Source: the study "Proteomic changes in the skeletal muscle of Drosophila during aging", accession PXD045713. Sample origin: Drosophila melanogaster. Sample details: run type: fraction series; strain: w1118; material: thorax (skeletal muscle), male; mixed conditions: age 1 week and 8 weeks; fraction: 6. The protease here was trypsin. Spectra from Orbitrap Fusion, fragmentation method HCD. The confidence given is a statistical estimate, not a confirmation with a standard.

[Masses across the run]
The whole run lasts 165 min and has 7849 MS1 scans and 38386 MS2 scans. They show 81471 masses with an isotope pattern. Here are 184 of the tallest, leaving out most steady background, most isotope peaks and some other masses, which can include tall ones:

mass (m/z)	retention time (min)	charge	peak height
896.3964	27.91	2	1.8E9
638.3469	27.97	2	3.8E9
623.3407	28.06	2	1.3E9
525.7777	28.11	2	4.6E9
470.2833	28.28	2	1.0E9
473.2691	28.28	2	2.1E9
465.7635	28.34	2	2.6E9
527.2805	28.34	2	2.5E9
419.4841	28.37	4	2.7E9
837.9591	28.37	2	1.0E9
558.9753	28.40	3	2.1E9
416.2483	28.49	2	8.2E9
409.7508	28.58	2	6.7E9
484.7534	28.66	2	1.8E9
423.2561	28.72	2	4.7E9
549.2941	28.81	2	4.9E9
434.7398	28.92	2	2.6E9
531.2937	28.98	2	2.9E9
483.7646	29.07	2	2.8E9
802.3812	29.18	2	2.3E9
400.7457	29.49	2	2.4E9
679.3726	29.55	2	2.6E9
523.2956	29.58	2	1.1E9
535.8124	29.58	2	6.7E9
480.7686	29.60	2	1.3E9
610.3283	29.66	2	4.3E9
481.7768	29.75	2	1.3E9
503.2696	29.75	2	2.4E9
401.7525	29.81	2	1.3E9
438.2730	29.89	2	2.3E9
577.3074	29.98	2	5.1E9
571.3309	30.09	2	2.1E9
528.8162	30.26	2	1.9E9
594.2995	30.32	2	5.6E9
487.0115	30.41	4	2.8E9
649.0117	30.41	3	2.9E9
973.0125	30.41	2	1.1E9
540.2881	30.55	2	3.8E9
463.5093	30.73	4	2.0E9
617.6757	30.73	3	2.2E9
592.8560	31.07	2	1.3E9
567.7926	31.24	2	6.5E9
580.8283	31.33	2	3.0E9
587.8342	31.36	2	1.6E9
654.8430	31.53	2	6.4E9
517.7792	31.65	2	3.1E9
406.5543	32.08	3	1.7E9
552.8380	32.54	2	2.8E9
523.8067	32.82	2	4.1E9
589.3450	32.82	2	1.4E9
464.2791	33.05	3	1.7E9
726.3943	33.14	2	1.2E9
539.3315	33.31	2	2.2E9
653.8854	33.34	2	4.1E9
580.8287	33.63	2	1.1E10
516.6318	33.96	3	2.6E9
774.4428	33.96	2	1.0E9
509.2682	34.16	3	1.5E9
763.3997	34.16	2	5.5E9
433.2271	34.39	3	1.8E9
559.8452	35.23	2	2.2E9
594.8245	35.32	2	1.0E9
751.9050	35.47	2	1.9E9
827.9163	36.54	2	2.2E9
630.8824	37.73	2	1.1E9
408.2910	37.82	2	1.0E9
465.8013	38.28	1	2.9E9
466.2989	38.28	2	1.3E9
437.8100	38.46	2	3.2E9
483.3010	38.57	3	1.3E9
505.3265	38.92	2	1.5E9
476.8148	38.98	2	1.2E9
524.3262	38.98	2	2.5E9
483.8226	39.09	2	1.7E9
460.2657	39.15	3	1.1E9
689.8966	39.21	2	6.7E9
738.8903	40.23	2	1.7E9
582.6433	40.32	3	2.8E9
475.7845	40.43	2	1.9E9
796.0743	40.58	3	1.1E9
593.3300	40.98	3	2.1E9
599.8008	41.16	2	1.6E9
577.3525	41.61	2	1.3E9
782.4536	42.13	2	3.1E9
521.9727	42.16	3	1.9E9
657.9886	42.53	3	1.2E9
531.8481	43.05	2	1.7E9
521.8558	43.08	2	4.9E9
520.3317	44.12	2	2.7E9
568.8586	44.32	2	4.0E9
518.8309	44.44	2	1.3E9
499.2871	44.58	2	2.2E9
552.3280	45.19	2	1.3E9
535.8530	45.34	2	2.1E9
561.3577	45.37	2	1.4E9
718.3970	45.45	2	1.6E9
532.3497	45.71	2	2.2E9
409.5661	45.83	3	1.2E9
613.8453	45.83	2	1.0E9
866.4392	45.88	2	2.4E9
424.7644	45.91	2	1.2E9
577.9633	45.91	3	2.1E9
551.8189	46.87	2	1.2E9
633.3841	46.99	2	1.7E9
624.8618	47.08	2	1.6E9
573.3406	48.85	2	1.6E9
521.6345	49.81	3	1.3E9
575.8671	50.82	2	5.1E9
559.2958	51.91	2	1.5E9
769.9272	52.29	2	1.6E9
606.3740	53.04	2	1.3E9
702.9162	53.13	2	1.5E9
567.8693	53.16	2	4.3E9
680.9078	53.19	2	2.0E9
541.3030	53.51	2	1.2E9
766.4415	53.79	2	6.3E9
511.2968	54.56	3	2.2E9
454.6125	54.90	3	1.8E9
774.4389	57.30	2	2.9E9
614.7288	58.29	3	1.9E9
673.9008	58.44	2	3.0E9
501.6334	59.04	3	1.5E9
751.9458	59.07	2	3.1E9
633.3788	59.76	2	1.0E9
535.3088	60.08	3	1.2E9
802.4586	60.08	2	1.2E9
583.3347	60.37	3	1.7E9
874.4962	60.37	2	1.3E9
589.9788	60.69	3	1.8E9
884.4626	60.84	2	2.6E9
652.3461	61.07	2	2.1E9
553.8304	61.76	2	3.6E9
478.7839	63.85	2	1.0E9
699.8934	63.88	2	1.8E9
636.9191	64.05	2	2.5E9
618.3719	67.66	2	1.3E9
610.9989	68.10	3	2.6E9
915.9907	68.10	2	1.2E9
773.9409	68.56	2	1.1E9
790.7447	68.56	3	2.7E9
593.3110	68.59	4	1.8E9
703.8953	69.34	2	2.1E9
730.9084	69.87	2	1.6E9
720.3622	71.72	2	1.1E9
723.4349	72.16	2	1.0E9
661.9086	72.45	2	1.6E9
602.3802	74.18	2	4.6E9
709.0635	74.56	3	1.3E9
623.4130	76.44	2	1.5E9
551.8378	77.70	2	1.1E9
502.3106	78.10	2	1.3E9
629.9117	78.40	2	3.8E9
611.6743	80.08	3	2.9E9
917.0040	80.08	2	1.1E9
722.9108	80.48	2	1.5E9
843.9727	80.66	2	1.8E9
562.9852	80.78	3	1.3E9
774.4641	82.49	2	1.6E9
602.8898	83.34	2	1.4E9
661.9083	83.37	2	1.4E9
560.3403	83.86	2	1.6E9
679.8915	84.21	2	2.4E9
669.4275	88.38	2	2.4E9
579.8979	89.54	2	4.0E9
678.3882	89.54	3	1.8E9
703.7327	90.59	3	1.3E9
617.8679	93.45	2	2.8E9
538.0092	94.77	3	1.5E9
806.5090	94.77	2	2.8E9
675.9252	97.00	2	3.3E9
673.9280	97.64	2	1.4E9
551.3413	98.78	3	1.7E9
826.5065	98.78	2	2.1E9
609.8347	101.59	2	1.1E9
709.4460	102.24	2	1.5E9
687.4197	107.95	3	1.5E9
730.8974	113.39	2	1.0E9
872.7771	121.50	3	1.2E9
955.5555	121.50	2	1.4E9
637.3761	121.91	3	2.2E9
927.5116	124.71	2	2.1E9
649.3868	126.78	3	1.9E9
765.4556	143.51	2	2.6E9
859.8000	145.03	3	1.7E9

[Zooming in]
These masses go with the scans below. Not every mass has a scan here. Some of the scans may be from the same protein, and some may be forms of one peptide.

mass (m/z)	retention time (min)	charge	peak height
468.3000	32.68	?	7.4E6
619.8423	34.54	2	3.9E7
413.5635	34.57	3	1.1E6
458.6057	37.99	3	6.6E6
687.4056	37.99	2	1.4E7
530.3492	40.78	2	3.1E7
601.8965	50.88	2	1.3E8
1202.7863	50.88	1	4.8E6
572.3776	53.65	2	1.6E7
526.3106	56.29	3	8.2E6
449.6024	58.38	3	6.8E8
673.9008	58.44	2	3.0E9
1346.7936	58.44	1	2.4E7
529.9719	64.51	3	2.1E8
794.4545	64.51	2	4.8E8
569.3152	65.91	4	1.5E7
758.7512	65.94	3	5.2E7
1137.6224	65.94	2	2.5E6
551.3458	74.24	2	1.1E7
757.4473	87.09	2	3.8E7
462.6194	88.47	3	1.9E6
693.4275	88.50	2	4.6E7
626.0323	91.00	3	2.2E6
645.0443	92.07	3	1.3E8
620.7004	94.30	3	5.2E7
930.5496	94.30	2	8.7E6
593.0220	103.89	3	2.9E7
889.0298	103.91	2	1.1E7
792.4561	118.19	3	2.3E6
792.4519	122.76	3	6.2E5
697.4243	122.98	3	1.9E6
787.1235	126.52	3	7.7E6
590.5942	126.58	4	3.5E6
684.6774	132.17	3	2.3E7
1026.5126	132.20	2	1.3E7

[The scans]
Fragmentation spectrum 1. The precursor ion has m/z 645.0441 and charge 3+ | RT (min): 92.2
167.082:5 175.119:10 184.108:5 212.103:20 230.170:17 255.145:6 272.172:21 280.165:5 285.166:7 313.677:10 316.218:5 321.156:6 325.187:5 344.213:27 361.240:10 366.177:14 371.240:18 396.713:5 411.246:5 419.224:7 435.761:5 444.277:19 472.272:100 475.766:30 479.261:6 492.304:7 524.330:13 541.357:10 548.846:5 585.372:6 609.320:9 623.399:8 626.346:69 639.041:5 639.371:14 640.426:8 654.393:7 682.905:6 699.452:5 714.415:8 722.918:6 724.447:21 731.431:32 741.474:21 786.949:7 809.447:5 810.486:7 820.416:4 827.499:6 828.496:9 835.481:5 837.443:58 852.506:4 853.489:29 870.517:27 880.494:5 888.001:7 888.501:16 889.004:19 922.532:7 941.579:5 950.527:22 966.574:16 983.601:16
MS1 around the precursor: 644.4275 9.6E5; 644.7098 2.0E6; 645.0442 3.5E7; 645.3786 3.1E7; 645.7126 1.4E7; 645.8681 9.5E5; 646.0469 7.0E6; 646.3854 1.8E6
Suggested sequence: (tmt)-NQPGPNLLETVLRPR
Conf.: 99%
Source protein: FI06453p (CT35755, A1ZAI8)
Ions assigned:
ion	m/z
y1	175.119
internal PN-28	184.108
internal PN	212.103
cleaved tag	230.170
y2-17	255.145
y2	272.172
a1	316.218
internal PNL	325.187
b1	344.213
internal PGPN	366.177
y6^2+	371.240
y3-17	411.246
y7^2+	435.761
a2	444.277
b2	472.272
internal PGPNL	479.261
y8^2+	492.304
y4-17	524.330
y4	541.357
y9^2+	548.846
b4-17	609.320
y5-17	623.399
b4	626.346
parent-18^3+	639.041
parent-17^3+	639.371
y5	640.426
y11^2+	654.393
y12^2+	682.905
y13-17^2+	722.918
y6-17	724.447
y13^2+	731.431
y6	741.474
y14-17^2+	786.949
a6	809.447
b6-17	820.416
b6	837.443
y7-18	852.506
y7-17	853.489
y7	870.517
a7	922.532
b7	950.527
y8-17	966.574
y8	983.601

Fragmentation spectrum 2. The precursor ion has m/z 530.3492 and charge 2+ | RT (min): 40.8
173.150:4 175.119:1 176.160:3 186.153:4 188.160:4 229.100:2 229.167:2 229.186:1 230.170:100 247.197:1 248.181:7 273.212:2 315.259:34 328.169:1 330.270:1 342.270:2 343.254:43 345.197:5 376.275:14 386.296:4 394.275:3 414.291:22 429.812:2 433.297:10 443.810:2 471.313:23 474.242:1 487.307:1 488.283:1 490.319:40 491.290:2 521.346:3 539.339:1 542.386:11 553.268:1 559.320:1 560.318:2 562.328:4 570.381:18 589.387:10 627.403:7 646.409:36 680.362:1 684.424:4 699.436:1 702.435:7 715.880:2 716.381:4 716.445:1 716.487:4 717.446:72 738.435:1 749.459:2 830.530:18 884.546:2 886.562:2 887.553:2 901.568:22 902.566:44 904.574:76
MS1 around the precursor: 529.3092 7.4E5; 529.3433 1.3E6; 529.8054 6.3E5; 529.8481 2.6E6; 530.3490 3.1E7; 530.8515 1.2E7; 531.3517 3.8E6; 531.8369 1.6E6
Suggested sequence: (tmt)-IAGVGGK(tmt)
Conf.: 99%
Source protein: GH25466p (Dmel\CG7724, Q9VVE3)
Ions assigned:
ion	m/z
cleaved tag	230.170
a1	315.259
b1	343.254
y1	376.275
a2	386.296
b2	414.291
y2	433.297
b3	471.313
y3	490.319
parent-18^2+	521.346
a4	542.386
b4	570.381
y4	589.387
b5	627.403
y5	646.409
b6	684.424
y6	717.446

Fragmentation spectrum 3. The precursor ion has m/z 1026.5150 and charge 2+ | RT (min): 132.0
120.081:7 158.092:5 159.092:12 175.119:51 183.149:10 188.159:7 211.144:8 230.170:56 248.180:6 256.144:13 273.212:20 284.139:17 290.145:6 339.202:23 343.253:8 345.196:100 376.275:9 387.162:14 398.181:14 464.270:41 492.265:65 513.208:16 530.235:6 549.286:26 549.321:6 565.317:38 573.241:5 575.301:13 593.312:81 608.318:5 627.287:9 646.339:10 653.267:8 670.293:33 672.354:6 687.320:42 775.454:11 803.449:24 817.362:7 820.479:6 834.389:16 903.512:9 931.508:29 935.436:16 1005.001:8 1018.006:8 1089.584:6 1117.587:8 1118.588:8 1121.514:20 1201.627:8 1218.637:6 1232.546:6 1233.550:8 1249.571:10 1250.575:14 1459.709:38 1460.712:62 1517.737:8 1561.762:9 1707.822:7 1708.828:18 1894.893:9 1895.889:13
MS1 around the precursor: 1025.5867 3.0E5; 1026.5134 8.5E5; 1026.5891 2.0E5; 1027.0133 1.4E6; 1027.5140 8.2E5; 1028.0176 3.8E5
Suggested sequence: (tmt)-DFTPIQWTFPWNDR
Conf.: 99%
Source protein: FI06453p (CT35755, A1ZAI8)
Ions assigned:
ion	m/z
Imm-F	120.081
y1-17	158.092
Imm-W	159.092
y1	175.119
internal PI-28	183.149
internal PI	211.144
cleaved tag	230.170
internal PW-28	256.144
internal PW	284.139
y2	290.145
internal PIQ	339.202
b1	345.196
y3-17	387.162
internal PWN	398.181
a2	464.270
b2	492.265
internal PWND	513.208
a3	565.317
y4-17	573.241
b3-18	575.301
b3	593.312
y5-17	670.293
b4-18	672.354
y5	687.320
a5	775.454
b5	803.449
y6-17	817.362
y6	834.389
a6	903.512
b6	931.508
y7	935.436
parent-17^2+	1018.006
a7	1089.584
b7	1117.587
b7 isotope	1118.588
y8	1121.514
b8	1218.637
y9-17	1232.546
y9-17 isotope	1233.550
y9	1249.571
y9 isotope	1250.575
y11	1459.709
y11 isotope	1460.712
y13	1707.822

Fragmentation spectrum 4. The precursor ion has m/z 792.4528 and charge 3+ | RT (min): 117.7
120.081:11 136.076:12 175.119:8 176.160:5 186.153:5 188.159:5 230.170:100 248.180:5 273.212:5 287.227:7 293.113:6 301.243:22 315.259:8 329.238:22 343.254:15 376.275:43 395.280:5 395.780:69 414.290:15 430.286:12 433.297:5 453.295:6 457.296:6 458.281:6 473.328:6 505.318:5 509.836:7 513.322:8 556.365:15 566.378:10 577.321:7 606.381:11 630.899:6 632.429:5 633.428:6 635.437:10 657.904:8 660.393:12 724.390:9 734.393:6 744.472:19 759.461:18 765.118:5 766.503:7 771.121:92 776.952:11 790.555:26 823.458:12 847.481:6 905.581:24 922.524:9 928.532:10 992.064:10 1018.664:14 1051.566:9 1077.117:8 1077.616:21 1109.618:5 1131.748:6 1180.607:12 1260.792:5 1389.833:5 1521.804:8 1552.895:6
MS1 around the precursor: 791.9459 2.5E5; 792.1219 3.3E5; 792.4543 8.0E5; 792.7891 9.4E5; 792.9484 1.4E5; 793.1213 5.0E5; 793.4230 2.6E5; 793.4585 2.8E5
Suggested sequence: (tmt)-VTM(ox)FVYEELIDGK(tmt)K(tmt)
Conf.: 99%
Source protein: Glycerol-3-phosphate dehydrogenase [NAD(+)], cytoplasmic (Gpdh1, P13706)
Ions assigned:
ion	m/z
Imm-F	120.081
Imm-Y	136.076
cleaved tag	230.170
a1	301.243
b1	329.238
y1	376.275
y3^2+	395.780
b2	430.286
y4^2+	453.295
y5^2+	509.836
b3-64	513.322
y6^2+	566.378
b3	577.321
y7^2+	630.899
b4-64	660.393
b4	724.390
b5-64	759.461
parent-64^3+	771.121
y9^2+	776.952
y3	790.555
b5	823.458
y4	905.581
b6-64	922.524
y5	1018.664
b7-64	1051.566
y6	1131.748
b8-64	1180.607
y7	1260.792
y8	1389.833
b11-64	1521.804
y9	1552.895

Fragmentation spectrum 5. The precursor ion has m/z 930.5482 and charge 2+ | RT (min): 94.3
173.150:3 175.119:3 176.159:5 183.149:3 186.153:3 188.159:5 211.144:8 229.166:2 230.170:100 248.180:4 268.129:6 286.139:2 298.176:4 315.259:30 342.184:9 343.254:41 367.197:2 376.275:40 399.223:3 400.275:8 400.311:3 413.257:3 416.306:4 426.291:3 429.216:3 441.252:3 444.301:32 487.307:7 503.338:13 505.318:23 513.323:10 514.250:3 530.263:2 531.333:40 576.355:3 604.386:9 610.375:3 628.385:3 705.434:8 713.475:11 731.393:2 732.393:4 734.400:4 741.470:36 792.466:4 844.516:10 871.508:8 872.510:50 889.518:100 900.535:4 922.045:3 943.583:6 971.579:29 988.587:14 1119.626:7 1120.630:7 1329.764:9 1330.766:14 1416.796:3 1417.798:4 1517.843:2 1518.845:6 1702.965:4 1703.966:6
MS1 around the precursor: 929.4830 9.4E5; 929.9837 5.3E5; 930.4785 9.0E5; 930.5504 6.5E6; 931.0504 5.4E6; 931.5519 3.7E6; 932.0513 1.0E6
Suggested sequence: (tmt)-ITSPLMVPSTVEK(tmt)
Conf.: 99%
Source protein: Proteasome subunit alpha type-5 (Prosalpha5, Q95083)
Ions assigned:
ion	m/z
internal PL-28	183.149
internal PL	211.144
cleaved tag	230.170
internal TSP-18	268.129
internal TSP	286.139
internal SPL	298.176
a1	315.259
internal PLM	342.184
b1	343.254
y1	376.275
internal TSPL	399.223
a2	416.306
b2-18	426.291
internal SPLM	429.216
internal PLMV	441.252
b2	444.301
y2-18	487.307
a3	503.338
y2	505.318
b3-18	513.323
internal PSTVE	514.250
b3	531.333
y3	604.386
b4-18	610.375
b4	628.385
y4	705.434
a5	713.475
b5	741.470
y5	792.466
a6	844.516
y6-18	871.508
b6	872.510
y6	889.518
a7	943.583
b7	971.579
y7	988.587
y8	1119.626
y8 isotope	1120.630
y10	1329.764
y10 isotope	1330.766
y11	1416.796
y11 isotope	1417.798
y12	1517.843

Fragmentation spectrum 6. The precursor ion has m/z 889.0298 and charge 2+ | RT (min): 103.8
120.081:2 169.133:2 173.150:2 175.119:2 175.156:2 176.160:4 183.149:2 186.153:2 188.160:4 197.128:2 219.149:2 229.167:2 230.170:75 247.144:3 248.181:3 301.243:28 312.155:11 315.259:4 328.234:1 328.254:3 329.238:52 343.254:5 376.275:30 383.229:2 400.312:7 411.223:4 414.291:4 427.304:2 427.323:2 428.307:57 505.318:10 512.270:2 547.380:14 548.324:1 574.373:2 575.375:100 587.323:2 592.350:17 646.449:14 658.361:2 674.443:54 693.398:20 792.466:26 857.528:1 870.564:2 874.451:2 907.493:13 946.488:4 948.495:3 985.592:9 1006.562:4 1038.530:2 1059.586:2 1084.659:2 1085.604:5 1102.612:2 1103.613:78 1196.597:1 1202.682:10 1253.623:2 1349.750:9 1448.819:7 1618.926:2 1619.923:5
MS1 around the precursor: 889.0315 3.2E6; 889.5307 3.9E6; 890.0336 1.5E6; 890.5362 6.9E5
Suggested sequence: (tmt)-VVFVPVDVTSEK(tmt)
Conf.: 99%
Source protein: 3-hydroxyacyl-CoA dehydrogenase type-2 (scu, O18404)
Ions assigned:
ion	m/z
Imm-F	120.081
internal VP-28	169.133
internal VP	197.128
internal VF-28	219.149
cleaved tag	230.170
internal VF	247.144
a1	301.243
internal PVD	312.155
b1	329.238
y1	376.275
a2	400.312
internal VPVD	411.223
b2	428.307
y2	505.318
internal PVDVT	512.270
a3	547.380
b3	575.375
y3	592.350
a4	646.449
b4	674.443
y4	693.398
y5	792.466
b6	870.564
y6	907.493
b7	985.592
y7	1006.562
b8	1084.659
y8-18	1085.604
y8	1103.613
y9	1202.682
y10	1349.750
y11	1448.819

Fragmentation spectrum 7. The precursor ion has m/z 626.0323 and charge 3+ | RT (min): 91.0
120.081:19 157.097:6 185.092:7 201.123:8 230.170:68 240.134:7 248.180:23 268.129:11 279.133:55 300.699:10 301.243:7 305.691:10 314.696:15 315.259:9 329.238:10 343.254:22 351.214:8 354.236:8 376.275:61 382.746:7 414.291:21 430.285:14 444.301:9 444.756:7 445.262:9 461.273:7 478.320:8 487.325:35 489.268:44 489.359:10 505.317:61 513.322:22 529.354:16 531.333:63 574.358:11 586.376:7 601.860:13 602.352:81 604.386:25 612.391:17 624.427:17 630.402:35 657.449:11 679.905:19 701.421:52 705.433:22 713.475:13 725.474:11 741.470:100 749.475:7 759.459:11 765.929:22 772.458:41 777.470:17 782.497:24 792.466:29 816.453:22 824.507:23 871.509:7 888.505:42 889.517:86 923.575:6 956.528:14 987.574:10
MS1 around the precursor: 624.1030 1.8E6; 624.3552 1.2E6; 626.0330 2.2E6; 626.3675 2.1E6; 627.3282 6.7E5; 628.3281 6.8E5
Relative to scan 5, this peptide measures about 15.99 Da heavier. Shared peaks include that scan's b3, b5, y1, y2, y3, y4, y5 and y6. Moved by the same mass: scan 5's b6 to 888.505, b7 to 987.574.
Suggested sequence: (tmt)-ITSPLM(ox)VPSTVEK(tmt)
Conf.: 99%
Source protein: Proteasome subunit alpha type-5 (Prosalpha5, Q95083)
Ions assigned:
ion	m/z
cleaved tag	230.170
a1	315.259
b1	343.254
y1	376.275
b2	444.301
y6^2+	445.262
y2	505.317
b3-18	513.322
b3	531.333
y3-18	586.376
y3	604.386
y4	705.433
a5	713.475
b5	741.470
y5	792.466
b6-64	824.507
y6-18	871.509
b6	888.505
y6	889.517
b7-64	923.575
b7	987.574

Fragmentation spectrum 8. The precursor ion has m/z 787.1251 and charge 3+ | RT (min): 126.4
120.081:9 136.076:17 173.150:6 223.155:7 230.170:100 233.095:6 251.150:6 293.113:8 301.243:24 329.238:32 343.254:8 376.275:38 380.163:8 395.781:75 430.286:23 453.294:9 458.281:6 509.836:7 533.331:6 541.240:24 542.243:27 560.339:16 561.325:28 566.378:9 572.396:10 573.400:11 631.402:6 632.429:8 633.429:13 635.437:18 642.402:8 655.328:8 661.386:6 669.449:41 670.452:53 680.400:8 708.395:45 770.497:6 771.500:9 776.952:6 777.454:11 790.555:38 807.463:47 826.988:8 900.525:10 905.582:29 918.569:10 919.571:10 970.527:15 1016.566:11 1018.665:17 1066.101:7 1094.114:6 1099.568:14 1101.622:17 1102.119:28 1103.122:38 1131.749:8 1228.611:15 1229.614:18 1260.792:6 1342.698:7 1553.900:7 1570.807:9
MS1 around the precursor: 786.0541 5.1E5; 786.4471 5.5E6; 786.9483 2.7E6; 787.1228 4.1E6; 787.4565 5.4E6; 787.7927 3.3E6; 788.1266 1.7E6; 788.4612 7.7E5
Relative to scan 4, the neutral mass is about 15.98 Da lighter. The peaks in common include that scan's y4, y4^2+, y5, y5^2+, y6, y6^2+, y7 and y9^2+. Moved by the same mass: that scan's b3 to 561.325, b4 to 708.395, b5 to 807.463.
Suggested sequence: (tmt)-VTMFVYEELIDGK(tmt)K(tmt)
Conf.: 99%
Source protein: Glycerol-3-phosphate dehydrogenase [NAD(+)], cytoplasmic (Gpdh1, P13706)
Ions assigned:
ion	m/z
Imm-F	120.081
Imm-Y	136.076
cleaved tag	230.170
internal TM	233.095
internal YE	293.113
a1	301.243
b1	329.238
y1	376.275
internal TMF	380.163
y3^2+	395.781
b2	430.286
y4^2+	453.294
y5^2+	509.836
a3	533.331
b3	561.325
y6^2+	566.378
a4	680.400
b4	708.395
y9^2+	776.952
y9^2+ isotope	777.454
y3	790.555
b5	807.463
y4	905.582
b6	970.527
y5	1018.665
b7	1099.568
y6	1131.749
b8	1228.611
b8 isotope	1229.614
y7	1260.792

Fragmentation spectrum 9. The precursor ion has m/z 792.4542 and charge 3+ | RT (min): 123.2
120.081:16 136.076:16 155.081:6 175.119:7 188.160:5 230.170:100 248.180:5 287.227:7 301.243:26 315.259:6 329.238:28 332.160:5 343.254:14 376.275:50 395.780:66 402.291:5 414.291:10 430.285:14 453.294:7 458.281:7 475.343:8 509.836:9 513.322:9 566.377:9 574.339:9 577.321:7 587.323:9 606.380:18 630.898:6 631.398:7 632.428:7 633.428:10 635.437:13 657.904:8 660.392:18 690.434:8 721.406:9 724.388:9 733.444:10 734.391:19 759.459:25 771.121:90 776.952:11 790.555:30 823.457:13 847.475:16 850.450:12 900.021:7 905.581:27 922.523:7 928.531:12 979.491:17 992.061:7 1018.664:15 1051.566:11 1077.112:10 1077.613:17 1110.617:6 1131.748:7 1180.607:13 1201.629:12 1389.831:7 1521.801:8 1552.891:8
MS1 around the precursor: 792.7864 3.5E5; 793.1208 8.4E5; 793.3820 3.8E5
Same precursor as scan 4, but 5 min later. The peaks in common include that scan's y5, y5^2+, y6, y6^2+, y7^2+, y8, y9 and y9^2+.
Suggested sequence: (tmt)-VTM(ox)FVYEELIDGK(tmt)K(tmt)
Conf.: 99%
Source protein: Glycerol-3-phosphate dehydrogenase [NAD(+)], cytoplasmic (Gpdh1, P13706)
Ions assigned:
ion	m/z
Imm-F	120.081
Imm-Y	136.076
cleaved tag	230.170
a1	301.243
b1	329.238
y1	376.275
y3^2+	395.780
a2	402.291
b2	430.285
y4^2+	453.294
y5^2+	509.836
b3-64	513.322
y6^2+	566.377
b3	577.321
y7^2+	630.898
y7^2+ isotope	631.398
b4-64	660.392
b4	724.388
b5-64	759.459
parent-64^3+	771.121
y9^2+	776.952
y3	790.555
b5	823.457
y11^2+	900.021
y4	905.581
b6-64	922.523
y5	1018.664
b7-64	1051.566
y6	1131.748
b8-64	1180.607
y8	1389.831
b11-64	1521.801
y9	1552.891

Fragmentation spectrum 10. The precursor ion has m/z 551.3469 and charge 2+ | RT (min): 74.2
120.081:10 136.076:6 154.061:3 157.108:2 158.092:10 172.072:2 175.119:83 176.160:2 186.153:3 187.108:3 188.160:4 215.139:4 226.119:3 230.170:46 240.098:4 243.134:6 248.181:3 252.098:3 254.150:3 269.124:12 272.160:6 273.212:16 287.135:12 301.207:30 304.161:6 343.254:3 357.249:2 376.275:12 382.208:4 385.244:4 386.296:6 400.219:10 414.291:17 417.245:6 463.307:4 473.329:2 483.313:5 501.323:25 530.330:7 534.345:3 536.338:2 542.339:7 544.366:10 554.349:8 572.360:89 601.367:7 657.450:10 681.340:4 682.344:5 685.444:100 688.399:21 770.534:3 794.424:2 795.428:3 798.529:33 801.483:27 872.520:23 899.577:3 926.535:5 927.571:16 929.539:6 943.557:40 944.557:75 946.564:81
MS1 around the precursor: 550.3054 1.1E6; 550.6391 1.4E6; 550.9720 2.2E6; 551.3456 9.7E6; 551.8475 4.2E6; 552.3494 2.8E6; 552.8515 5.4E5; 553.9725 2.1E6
Suggested sequence: (tmt)-ALSALLER
Conf.: 99%
Source protein: MMS19 nucleotide excision repair protein (Mms19, Q95U54)
Ions assigned:
ion	m/z
y1-18	157.108
y1-17	158.092
y1	175.119
internal LE-28	215.139
cleaved tag	230.170
internal LE	243.134
internal LSA-18	254.150
internal LSA	272.160
a1	273.212
y2-17	287.135
b1	301.207
y2	304.161
internal LSAL	385.244
a2	386.296
y3-17	400.219
b2	414.291
y3	417.245
a3	473.329
b3-18	483.313
b3	501.323
y4	530.330
parent-18^2+	542.339
a4	544.366
b4-18	554.349
b4	572.360
y5	601.367
a5	657.450
b5	685.444
y6	688.399
a6	770.534
b6	798.529
y7	801.483
a7	899.577
b7	927.571

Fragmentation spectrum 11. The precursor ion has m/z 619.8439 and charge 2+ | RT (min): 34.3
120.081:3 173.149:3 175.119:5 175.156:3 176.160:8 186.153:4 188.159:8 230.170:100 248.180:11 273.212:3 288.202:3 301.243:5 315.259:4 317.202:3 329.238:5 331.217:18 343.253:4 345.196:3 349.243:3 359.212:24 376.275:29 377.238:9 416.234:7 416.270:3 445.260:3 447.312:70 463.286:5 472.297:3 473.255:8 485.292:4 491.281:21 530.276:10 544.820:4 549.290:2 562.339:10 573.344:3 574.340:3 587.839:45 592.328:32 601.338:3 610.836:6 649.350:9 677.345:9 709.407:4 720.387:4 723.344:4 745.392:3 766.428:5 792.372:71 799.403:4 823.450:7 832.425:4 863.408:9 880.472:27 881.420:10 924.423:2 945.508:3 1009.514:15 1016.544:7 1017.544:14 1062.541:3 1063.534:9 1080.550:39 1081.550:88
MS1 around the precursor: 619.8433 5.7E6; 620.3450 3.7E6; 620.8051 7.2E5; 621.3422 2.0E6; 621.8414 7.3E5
Suggested sequence: (tmt)-EGGGFDAK(tmt)
Conf.: 99%
Source protein: Alpha-aminoadipic semialdehyde synthase, mitochondrial (BEST:CK02318, Q6NP53)
Ions assigned:
ion	m/z
Imm-F	120.081
cleaved tag	230.170
a1	331.217
b1	359.212
y1	376.275
b2	416.234
a3	445.260
y2	447.312
b3	473.255
b4	530.276
y3	562.339
parent-18^2+	610.836
a5	649.350
b5	677.345
y4	709.407
y5	766.428
b6	792.372
y6	823.450
b7	863.408
y7	880.472

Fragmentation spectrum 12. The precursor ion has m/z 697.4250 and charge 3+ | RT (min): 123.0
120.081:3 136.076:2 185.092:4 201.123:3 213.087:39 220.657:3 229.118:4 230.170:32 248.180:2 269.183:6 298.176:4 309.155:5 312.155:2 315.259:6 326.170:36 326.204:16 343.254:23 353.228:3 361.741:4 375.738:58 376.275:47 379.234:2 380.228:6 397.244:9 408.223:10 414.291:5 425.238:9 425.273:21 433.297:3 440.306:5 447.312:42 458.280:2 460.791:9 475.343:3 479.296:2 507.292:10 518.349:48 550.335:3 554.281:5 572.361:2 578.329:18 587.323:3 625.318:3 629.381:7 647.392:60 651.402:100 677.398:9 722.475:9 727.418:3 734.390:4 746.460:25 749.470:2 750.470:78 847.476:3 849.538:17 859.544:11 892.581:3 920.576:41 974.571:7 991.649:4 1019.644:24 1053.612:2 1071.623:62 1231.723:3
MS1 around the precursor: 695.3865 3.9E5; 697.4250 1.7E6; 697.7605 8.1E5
Suggested sequence: (tmt)-LPPNVVAVPDLVEAAK(tmt)
Conf.: 99%
Source protein: Glycerol-3-phosphate dehydrogenase [NAD(+)], cytoplasmic (Gpdh1, P13706)
Ions assigned:
ion	m/z
internal PD-28	185.092
internal DL-28	201.123
internal PD	213.087
internal DL	229.118
cleaved tag	230.170
internal PPN	309.155
internal VPD	312.155
a1	315.259
internal PDL	326.170
b1	343.254
y1	376.275
internal PPNV	408.223
internal VPDL	425.238
b2	440.306
y2	447.312
internal PPNVV	507.292
y3	518.349
internal PDLVE	554.281
internal PPNVVA	578.329
internal PDLVEA	625.318
y4-18	629.381
y4	647.392
b4	651.402
a5	722.475
y5	746.460
b5	750.470
b6	849.538
y6	859.544
a7	892.581
b7	920.576
y7	974.571
a8	991.649
b8	1019.644
y8-18	1053.612
y8	1071.623
b10	1231.723

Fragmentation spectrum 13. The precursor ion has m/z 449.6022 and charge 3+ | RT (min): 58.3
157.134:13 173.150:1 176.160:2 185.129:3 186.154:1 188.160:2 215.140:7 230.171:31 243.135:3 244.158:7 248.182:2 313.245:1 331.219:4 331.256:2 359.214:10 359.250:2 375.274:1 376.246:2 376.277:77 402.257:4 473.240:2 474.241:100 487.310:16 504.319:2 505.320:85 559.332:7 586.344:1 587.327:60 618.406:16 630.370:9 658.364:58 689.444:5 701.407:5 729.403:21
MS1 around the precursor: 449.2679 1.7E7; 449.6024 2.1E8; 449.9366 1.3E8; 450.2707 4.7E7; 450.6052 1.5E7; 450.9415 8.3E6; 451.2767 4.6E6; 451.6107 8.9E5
Suggested sequence: (tmt)-EDLAALEK(tmt)
Conf.: 99%
Source protein: Tubulin alpha-2 chain (alphaTub85E, P06604) (or a close relative)
Ions assigned:
ion	m/z
internal LA-28	157.134
internal LA	185.129
internal LE-28	215.140
cleaved tag	230.171
internal LE	243.135
y2-18^2+	244.158
a1	331.219
b1	359.214
y1-17	359.250
y1	376.277
b2	474.241
y2-18	487.310
y2	505.320
a3	559.332
b3	587.327
y3	618.406
a4	630.370
b4	658.364
y4	689.444
a5	701.407
b5	729.403

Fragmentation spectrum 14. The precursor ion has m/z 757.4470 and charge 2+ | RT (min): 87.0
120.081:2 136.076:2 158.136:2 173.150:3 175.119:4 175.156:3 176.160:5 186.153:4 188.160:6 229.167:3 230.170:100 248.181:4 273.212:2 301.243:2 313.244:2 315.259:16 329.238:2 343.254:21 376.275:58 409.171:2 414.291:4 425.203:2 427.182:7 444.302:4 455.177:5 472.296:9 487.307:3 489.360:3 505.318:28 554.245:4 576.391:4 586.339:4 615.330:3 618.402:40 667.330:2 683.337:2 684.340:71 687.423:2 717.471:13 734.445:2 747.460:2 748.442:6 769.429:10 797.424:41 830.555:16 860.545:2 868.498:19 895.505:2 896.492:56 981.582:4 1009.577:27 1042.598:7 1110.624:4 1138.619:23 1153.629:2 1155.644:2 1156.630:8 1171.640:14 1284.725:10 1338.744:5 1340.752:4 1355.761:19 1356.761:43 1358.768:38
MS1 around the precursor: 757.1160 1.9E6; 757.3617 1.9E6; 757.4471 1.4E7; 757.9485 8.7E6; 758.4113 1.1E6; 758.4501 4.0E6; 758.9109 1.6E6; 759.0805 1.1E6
Suggested sequence: (tmt)-ITWHELEK(tmt)
Conf.: 55%
Source protein: GH17516p (Dmel\CG8768, Q8T0N5), if the peptide is right
Ions assigned:
ion	m/z
cleaved tag	230.170
a1	315.259
b1	343.254
y1	376.275
b2	444.302
y2-18	487.307
y2	505.318
y3	618.402
y4	747.460
parent-18^2+	748.442
b5	896.492
a6	981.582
b6	1009.577
a7	1110.624
b7	1138.619
y7-18	1153.629
y7	1171.640

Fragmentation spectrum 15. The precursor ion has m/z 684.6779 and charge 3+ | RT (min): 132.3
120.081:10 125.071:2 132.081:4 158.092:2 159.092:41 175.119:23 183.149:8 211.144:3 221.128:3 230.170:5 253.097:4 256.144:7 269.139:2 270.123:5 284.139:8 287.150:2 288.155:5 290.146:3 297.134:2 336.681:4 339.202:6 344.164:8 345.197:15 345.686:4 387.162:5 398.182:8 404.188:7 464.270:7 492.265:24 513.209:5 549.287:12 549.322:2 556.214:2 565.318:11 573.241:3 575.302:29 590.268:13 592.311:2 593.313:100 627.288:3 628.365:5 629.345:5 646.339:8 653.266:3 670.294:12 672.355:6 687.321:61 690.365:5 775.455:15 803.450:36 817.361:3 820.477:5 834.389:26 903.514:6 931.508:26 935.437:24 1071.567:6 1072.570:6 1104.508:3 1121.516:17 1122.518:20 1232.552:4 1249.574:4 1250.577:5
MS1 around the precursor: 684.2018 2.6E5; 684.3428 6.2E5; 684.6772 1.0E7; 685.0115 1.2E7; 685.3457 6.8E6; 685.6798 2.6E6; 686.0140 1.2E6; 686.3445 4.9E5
Same neutral mass as scan 3, at another charge and at about the same time. Shared peaks include scan 3's b6, y1, y2, y5, y6, y7, y8 and y9.
Suggested sequence: (tmt)-DFTPIQWTFPWNDR
Conf.: 99%
Source protein: FI06453p (CT35755, A1ZAI8)
Ions assigned:
ion	m/z
Imm-F	120.081
y1-17	158.092
Imm-W	159.092
y1	175.119
internal PI-28	183.149
internal PI	211.144
cleaved tag	230.170
internal PW-28	256.144
internal PW	284.139
y2	290.146
internal PIQ	339.202
y5^2+	344.164
b1	345.197
y3-17	387.162
internal PWN	398.182
y3	404.188
a2	464.270
b2	492.265
internal PWND	513.209
a3	565.318
y4-17	573.241
b3-18	575.302
y4	590.268
b3	593.313
y5-17	670.294
b4-18	672.355
y5	687.321
b4	690.365
a5	775.455
b5	803.450
y6-17	817.361
y6	834.389
a6	903.514
b6	931.508
y7	935.437
y8	1121.516
y8 isotope	1122.518
y9-17	1232.552
y9	1249.574
y9 isotope	1250.577

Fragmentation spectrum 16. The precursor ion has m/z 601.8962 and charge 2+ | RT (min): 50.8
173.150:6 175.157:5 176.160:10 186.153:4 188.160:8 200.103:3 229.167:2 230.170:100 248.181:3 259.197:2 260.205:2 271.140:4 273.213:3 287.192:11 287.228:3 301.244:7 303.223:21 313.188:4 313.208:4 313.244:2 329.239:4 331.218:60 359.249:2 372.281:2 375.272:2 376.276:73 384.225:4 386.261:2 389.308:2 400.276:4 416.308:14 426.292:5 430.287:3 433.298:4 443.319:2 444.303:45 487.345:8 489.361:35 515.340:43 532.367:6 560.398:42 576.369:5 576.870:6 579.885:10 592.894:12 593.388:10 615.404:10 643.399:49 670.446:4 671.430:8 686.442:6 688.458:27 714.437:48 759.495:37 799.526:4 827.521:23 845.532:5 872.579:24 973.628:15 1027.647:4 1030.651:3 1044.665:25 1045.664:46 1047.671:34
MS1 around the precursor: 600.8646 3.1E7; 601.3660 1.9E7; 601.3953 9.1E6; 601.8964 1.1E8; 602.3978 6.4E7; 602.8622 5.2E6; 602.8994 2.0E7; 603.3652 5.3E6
Suggested sequence: (tmt)-TLAQAIK(tmt)
Conf.: 99%
Source protein: GH17516p (Dmel\CG8768, Q8T0N5)
Ions assigned:
ion	m/z
internal AQ	200.103
cleaved tag	230.170
internal AQA	271.140
a1	303.223
internal LAQ	313.188
b1	331.218
y1-17	359.249
y1	376.276
internal LAQA	384.225
a2	416.308
b2-18	426.292
b2	444.303
a3	487.345
y2	489.361
b3	515.340
y3	560.398
parent-18^2+	592.894
parent-17^2+	593.388
a4	615.404
b4	643.399
y4-18	670.446
y4-17	671.430
a5	686.442
y4	688.458
b5	714.437
y5	759.495
a6	799.526
b6	827.521
y6	872.579

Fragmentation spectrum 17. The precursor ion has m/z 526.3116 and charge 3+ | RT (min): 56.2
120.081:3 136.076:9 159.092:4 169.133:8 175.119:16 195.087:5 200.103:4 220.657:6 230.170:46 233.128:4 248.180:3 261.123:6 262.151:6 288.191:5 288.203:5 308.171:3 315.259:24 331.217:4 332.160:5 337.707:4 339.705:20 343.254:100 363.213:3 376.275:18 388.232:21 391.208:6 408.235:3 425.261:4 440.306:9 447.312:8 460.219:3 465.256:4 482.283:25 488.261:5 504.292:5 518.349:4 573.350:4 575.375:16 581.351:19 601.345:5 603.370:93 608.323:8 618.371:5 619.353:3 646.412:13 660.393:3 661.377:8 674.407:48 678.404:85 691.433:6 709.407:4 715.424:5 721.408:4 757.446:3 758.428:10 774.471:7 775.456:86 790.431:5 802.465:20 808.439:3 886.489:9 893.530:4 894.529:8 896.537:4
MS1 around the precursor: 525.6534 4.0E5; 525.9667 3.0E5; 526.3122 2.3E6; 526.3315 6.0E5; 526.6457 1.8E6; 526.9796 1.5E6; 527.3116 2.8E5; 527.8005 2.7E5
Suggested sequence: (tmt)-IPYAQPPVGHLR
Conf.: 99%
Source protein: carboxylesterase (alpha-Est3, Q24196)
Ions assigned:
ion	m/z
Imm-Y	136.076
y1	175.119
internal GH	195.087
internal AQ	200.103
cleaved tag	230.170
internal PY-28	233.128
internal PY	261.123
y2	288.203
internal GHL	308.171
a1	315.259
internal PYA	332.160
y6^2+	339.705
b1	343.254
y7^2+	388.232
internal PVGH	391.208
y3-17	408.235
y3	425.261
b2	440.306
internal PYAQ	460.219
y4-17	465.256
y4	482.283
internal PPVGH	488.261
internal PVGHL	504.292
a3	575.375
y5	581.351
internal PPVGHL	601.345
b3	603.370
a4	646.412
y6-17	661.377
b4	674.407
y6	678.404
y7-17	758.428
a5	774.471
y7	775.456
b5	802.465
y8-17	886.489

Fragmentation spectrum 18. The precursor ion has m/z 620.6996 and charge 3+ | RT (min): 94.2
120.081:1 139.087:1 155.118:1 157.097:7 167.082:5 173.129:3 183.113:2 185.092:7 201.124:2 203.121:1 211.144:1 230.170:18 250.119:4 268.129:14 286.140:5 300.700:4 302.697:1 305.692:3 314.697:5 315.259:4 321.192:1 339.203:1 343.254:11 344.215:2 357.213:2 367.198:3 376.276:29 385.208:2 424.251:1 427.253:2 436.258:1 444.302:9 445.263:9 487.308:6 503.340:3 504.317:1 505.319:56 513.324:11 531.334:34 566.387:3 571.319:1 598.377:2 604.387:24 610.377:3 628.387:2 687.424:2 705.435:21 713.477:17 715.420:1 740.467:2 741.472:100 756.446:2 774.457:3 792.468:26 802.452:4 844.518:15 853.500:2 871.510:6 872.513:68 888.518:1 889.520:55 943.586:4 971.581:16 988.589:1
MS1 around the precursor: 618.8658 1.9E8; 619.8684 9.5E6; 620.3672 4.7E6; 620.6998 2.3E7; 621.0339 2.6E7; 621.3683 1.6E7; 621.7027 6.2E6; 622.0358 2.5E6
The same neutral mass as scan 5, in a different charge state and at about the same time. The peaks in common include scan 5's b7, y1, y2, y3, y4, y5, y6 and y7.
Suggested sequence: (tmt)-ITSPLMVPSTVEK(tmt)
Conf.: 99%
Source protein: Proteasome subunit alpha type-5 (Prosalpha5, Q95083)
Ions assigned:
ion	m/z
internal SP-28	157.097
internal SP-18	167.082
internal TV-28	173.129
internal TV-18	183.113
internal SP	185.092
internal TV	201.124
internal PL	211.144
cleaved tag	230.170
internal TSP-18	268.129
internal TSP	286.140
y3^2+	302.697
a1	315.259
b1	343.254
y4-18^2+	344.215
y1	376.276
internal VPST	385.208
y6-18^2+	436.258
b2	444.302
y6^2+	445.263
y2-18	487.308
a3	503.340
y2	505.319
b3-18	513.324
b3	531.334
y3	604.387
b4-18	610.377
b4	628.387
y4-18	687.424
y4	705.435
a5	713.477
b5	741.472
y5-18	774.457
y5	792.468
a6	844.518
y6-18	871.510
b6	872.513
y6	889.520
a7	943.586
b7	971.581
y7	988.589

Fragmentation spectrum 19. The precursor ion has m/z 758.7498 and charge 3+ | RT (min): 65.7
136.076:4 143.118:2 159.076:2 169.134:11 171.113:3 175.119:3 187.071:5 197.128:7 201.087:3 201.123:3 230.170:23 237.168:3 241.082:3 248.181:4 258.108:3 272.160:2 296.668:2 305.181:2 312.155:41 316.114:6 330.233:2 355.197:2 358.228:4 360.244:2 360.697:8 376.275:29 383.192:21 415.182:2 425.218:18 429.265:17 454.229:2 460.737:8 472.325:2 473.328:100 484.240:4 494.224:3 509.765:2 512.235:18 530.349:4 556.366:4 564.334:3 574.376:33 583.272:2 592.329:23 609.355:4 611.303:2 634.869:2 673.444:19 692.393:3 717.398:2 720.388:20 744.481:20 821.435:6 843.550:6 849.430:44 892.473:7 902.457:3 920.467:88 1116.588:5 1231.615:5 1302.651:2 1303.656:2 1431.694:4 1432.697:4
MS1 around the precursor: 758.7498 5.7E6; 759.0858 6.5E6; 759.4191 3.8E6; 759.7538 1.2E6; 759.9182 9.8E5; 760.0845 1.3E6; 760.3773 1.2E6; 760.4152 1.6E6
Suggested sequence: (tmt)-GAAYQEAPVDAEVAVTPK(tmt)
Conf.: 99%
Source protein: Otopterin-like a isoform p (OtopLa, A0A8K1YXJ9)
Ions assigned:
ion	m/z
Imm-Y	136.076
internal VA-28	143.118
internal DA-28	159.076
internal PV-28	169.134
internal VA	171.113
internal DA	187.071
internal PV	197.128
internal EA	201.087
internal VT	201.123
cleaved tag	230.170
y2^2+	237.168
internal QE	258.108
internal AVT	272.160
internal PVD	312.155
internal DAE	316.114
a2	330.233
b2	358.228
y1	376.275
internal APVD	383.192
internal VDAE	415.182
b3	429.265
y2	473.328
internal PVDAE	512.235
y3-18	556.366
a4	564.334
y3	574.376
b4	592.329
internal PVDAEV	611.303
y4	673.444
a5	692.393
b5	720.388
y5	744.481
a6	821.435
y6	843.550
b6	849.430
a7	892.473
b7-18	902.457
b7	920.467
b9	1116.588
b10	1231.615
b11	1302.651
b11 isotope	1303.656
b12	1431.694
b12 isotope	1432.697

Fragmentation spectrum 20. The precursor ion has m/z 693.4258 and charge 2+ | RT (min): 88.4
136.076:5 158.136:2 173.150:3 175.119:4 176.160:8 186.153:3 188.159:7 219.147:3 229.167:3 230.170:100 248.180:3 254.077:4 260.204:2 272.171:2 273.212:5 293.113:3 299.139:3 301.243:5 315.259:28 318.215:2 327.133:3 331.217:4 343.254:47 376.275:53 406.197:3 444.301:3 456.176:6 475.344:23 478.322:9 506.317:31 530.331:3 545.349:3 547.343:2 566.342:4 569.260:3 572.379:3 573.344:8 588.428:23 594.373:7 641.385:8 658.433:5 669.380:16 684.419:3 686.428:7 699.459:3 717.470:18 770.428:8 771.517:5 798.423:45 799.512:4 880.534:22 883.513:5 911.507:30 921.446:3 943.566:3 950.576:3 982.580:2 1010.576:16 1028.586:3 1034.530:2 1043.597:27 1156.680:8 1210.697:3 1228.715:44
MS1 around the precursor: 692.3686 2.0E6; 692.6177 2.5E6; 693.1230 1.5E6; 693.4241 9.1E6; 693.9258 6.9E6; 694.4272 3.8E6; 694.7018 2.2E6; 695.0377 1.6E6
Suggested sequence: (tmt)-LYYELVK(tmt)
Conf.: 99%
Source protein: Accessory gland protein Acp53Ea (Acp53Ea, O46199)
Ions assigned:
ion	m/z
Imm-Y	136.076
cleaved tag	230.170
internal YE	293.113
internal YY-28	299.139
a1	315.259
internal YY	327.133
b1	343.254
y1	376.275
internal YEL	406.197
internal YYE	456.176
y2	475.344
a2	478.322
b2	506.317
internal YYEL	569.260
y3	588.428
a3	641.385
b3	669.380
parent-18^2+	684.419
y4-18	699.459
y4	717.470
a4	770.428
b4	798.423
y5	880.534
a5	883.513
b5	911.507
a6	982.580
b6	1010.576
y6	1043.597

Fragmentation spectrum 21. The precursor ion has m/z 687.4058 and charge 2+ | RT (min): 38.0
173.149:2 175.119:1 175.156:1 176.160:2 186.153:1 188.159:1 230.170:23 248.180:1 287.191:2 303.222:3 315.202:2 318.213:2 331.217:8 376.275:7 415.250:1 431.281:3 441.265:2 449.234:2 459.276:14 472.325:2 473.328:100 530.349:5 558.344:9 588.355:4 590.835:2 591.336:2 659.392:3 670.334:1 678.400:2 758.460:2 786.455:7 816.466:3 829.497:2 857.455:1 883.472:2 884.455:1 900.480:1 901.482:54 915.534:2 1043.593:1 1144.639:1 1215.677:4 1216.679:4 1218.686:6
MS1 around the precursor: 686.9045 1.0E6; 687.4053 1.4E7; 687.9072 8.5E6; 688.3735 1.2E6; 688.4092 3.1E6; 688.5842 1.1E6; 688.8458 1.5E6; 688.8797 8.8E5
Suggested sequence: (tmt)-TQVEVDPK(tmt)
Conf.: 99%
Source protein: LD15586p (l(2)k09913, Q7K274)
Ions assigned:
ion	m/z
cleaved tag	230.170
a1	303.222
b1	331.217
y1	376.275
a2	431.281
b2-18	441.265
b2	459.276
y2	473.328
a3	530.349
b3	558.344
y3	588.355
parent-18^2+	678.400
a5	758.460
b5	786.455
y5	816.466
b6-18	883.472
b6-17	884.455
b6	901.482
y6	915.534
y7	1043.593

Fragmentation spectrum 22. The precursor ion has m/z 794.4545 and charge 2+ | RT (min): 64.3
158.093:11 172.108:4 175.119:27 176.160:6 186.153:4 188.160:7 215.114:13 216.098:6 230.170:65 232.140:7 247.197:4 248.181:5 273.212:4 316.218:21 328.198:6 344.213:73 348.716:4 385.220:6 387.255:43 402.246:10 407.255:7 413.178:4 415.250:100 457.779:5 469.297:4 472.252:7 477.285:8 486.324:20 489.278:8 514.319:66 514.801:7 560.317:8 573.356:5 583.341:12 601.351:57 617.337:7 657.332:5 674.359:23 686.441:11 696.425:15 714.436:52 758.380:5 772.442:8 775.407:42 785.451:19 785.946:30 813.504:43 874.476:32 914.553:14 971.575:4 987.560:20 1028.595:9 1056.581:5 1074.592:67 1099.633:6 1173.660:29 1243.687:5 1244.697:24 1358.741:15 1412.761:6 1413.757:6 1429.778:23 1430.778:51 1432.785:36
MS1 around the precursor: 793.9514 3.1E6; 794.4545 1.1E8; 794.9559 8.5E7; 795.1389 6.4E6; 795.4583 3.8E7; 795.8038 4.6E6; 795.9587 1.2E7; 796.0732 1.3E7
Suggested sequence: (tmt)-NAVSLVTGGASGLGR
Conf.: 99%
Source protein: 3-hydroxyacyl-CoA dehydrogenase type-2 (scu, O18404)
Ions assigned:
ion	m/z
y1-17	158.093
y1	175.119
y2-17	215.114
internal TGG	216.098
cleaved tag	230.170
y2	232.140
a1	316.218
y3-17	328.198
b1	344.213
y4-17	385.220
a2	387.255
y4	402.246
b2	415.250
y5-17	472.252
a3	486.324
y5	489.278
b3	514.319
y6	560.317
a4	573.356
b4-18	583.341
b4	601.351
y7	617.337
y8-17	657.332
y8	674.359
a5	686.441
b5-18	696.425
b5	714.436
y9-17	758.380
y9	775.407
parent-18^2+	785.451
parent-17^2+	785.946
b6	813.504
y10	874.476
b7	914.553
b8	971.575
y11	987.560
b9	1028.595
y12-18	1056.581
y12	1074.592
b10	1099.633
y13	1173.660
b12	1243.687
y14	1244.697

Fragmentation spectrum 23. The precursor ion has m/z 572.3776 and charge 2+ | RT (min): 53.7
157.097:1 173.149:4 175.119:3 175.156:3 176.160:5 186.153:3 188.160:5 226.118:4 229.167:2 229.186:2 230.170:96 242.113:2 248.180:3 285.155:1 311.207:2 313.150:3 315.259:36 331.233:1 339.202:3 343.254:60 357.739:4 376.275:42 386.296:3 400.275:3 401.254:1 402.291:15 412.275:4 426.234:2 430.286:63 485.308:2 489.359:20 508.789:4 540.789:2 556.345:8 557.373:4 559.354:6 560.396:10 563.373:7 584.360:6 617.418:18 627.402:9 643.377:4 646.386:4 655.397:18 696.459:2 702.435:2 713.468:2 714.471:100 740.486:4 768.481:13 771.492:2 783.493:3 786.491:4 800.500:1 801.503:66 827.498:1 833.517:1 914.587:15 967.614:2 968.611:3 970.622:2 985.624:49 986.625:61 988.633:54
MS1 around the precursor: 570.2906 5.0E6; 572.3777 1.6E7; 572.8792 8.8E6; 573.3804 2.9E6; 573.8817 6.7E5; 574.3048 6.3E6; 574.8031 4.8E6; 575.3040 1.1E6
Suggested sequence: (tmt)-LSPGALK(tmt)
Conf.: 99%
Source protein: GEO02631p1 (CG14481, E1JH94)
Ions assigned:
ion	m/z
internal PGA	226.118
cleaved tag	230.170
internal SPG	242.113
internal SPGA	313.150
a1	315.259
internal PGAL	339.202
b1	343.254
y5^2+	357.739
y1	376.275
y6^2+	401.254
a2	402.291
b2-18	412.275
b2	430.286
y2	489.359
y3	560.396
parent-18^2+	563.373
b4	584.360
y4	617.418
a5	627.402
b5	655.397
y5	714.471
a6	740.486
b6	768.481
y6-18	783.493
y6	801.503

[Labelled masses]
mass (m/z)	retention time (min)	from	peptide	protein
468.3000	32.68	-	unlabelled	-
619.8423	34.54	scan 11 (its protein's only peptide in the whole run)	(tmt)-EGGGFDAK(tmt)	Alpha-aminoadipic semialdehyde synthase, mitochondrial (Q6NP53) (rests on one peptide)
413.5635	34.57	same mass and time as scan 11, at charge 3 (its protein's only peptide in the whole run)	(tmt)-EGGGFDAK(tmt)	Alpha-aminoadipic semialdehyde synthase, mitochondrial (Q6NP53) (rests on one peptide)
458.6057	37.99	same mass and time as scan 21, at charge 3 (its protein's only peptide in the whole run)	(tmt)-TQVEVDPK(tmt)	LD15586p (Q7K274) (rests on one peptide)
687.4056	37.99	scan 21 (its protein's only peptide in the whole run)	(tmt)-TQVEVDPK(tmt)	LD15586p (Q7K274) (rests on one peptide)
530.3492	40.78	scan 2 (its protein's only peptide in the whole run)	(tmt)-IAGVGGK(tmt)	GH25466p (Q9VVE3) (rests on one peptide)
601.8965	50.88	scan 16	(tmt)-TLAQAIK(tmt)	GH17516p (Q8T0N5)
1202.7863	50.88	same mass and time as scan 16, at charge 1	(tmt)-TLAQAIK(tmt)	GH17516p (Q8T0N5)
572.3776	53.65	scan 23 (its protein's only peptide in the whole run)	(tmt)-LSPGALK(tmt)	GEO02631p1 (E1JH94) (rests on one peptide)
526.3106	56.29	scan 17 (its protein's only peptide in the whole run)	(tmt)-IPYAQPPVGHLR	alpha-Est3 (rests on one peptide)
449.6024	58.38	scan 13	(tmt)-EDLAALEK(tmt)	alphaTub85E (or a close relative)
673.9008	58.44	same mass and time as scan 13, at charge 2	(tmt)-EDLAALEK(tmt)	alphaTub85E (or a close relative)
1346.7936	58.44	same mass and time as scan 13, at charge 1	(tmt)-EDLAALEK(tmt)	alphaTub85E (or a close relative)
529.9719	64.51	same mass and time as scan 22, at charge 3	(tmt)-NAVSLVTGGASGLGR	scu
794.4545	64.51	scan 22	(tmt)-NAVSLVTGGASGLGR	scu
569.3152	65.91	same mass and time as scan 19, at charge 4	(tmt)-GAAYQEAPVDAEVAVTPK(tmt)	OtopLa
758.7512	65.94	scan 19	(tmt)-GAAYQEAPVDAEVAVTPK(tmt)	OtopLa
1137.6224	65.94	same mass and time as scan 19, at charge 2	(tmt)-GAAYQEAPVDAEVAVTPK(tmt)	OtopLa
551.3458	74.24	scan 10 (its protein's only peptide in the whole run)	(tmt)-ALSALLER	Mms19 (rests on one peptide)
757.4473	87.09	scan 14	(tmt)-ITWHELEK(tmt) (uncertain)	GH17516p (Q8T0N5), if the peptide is right
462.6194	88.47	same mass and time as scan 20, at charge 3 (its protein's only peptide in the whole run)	(tmt)-LYYELVK(tmt)	Acp53Ea (rests on one peptide)
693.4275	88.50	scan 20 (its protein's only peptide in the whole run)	(tmt)-LYYELVK(tmt)	Acp53Ea (rests on one peptide)
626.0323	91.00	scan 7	(tmt)-ITSPLM(ox)VPSTVEK(tmt)	Prosalpha5
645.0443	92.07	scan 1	(tmt)-NQPGPNLLETVLRPR	FI06453p (A1ZAI8)
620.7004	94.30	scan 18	(tmt)-ITSPLMVPSTVEK(tmt)	Prosalpha5
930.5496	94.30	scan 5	(tmt)-ITSPLMVPSTVEK(tmt)	Prosalpha5
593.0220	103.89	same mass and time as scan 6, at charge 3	(tmt)-VVFVPVDVTSEK(tmt)	scu
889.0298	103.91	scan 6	(tmt)-VVFVPVDVTSEK(tmt)	scu
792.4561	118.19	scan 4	(tmt)-VTM(ox)FVYEELIDGK(tmt)K(tmt)	Gpdh1
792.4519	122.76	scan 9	(tmt)-VTM(ox)FVYEELIDGK(tmt)K(tmt)	Gpdh1
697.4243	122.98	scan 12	(tmt)-LPPNVVAVPDLVEAAK(tmt)	Gpdh1
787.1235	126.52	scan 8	(tmt)-VTMFVYEELIDGK(tmt)K(tmt)	Gpdh1
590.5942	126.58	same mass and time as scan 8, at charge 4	(tmt)-VTMFVYEELIDGK(tmt)K(tmt)	Gpdh1
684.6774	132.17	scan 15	(tmt)-DFTPIQWTFPWNDR	FI06453p (A1ZAI8)
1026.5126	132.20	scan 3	(tmt)-DFTPIQWTFPWNDR	FI06453p (A1ZAI8)

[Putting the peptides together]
- Scans 1, 3 and 15: 2 peptides of FI06453p (CT35755, A1ZAI8). These scans cover residues 137-150 and 202-216 of its 222 residues.
- Scans 4, 8, 9 and 12: 2 peptides of Glycerol-3-phosphate dehydrogenase [NAD(+)], cytoplasmic (Gpdh1, P13706). These scans cover residues 37-50 and 70-85 of its 363 residues.
- Scans 6 and 22: 2 peptides of 3-hydroxyacyl-CoA dehydrogenase type-2 (scu, O18404). These scans cover residues 4-18 and 52-63 of its 255 residues.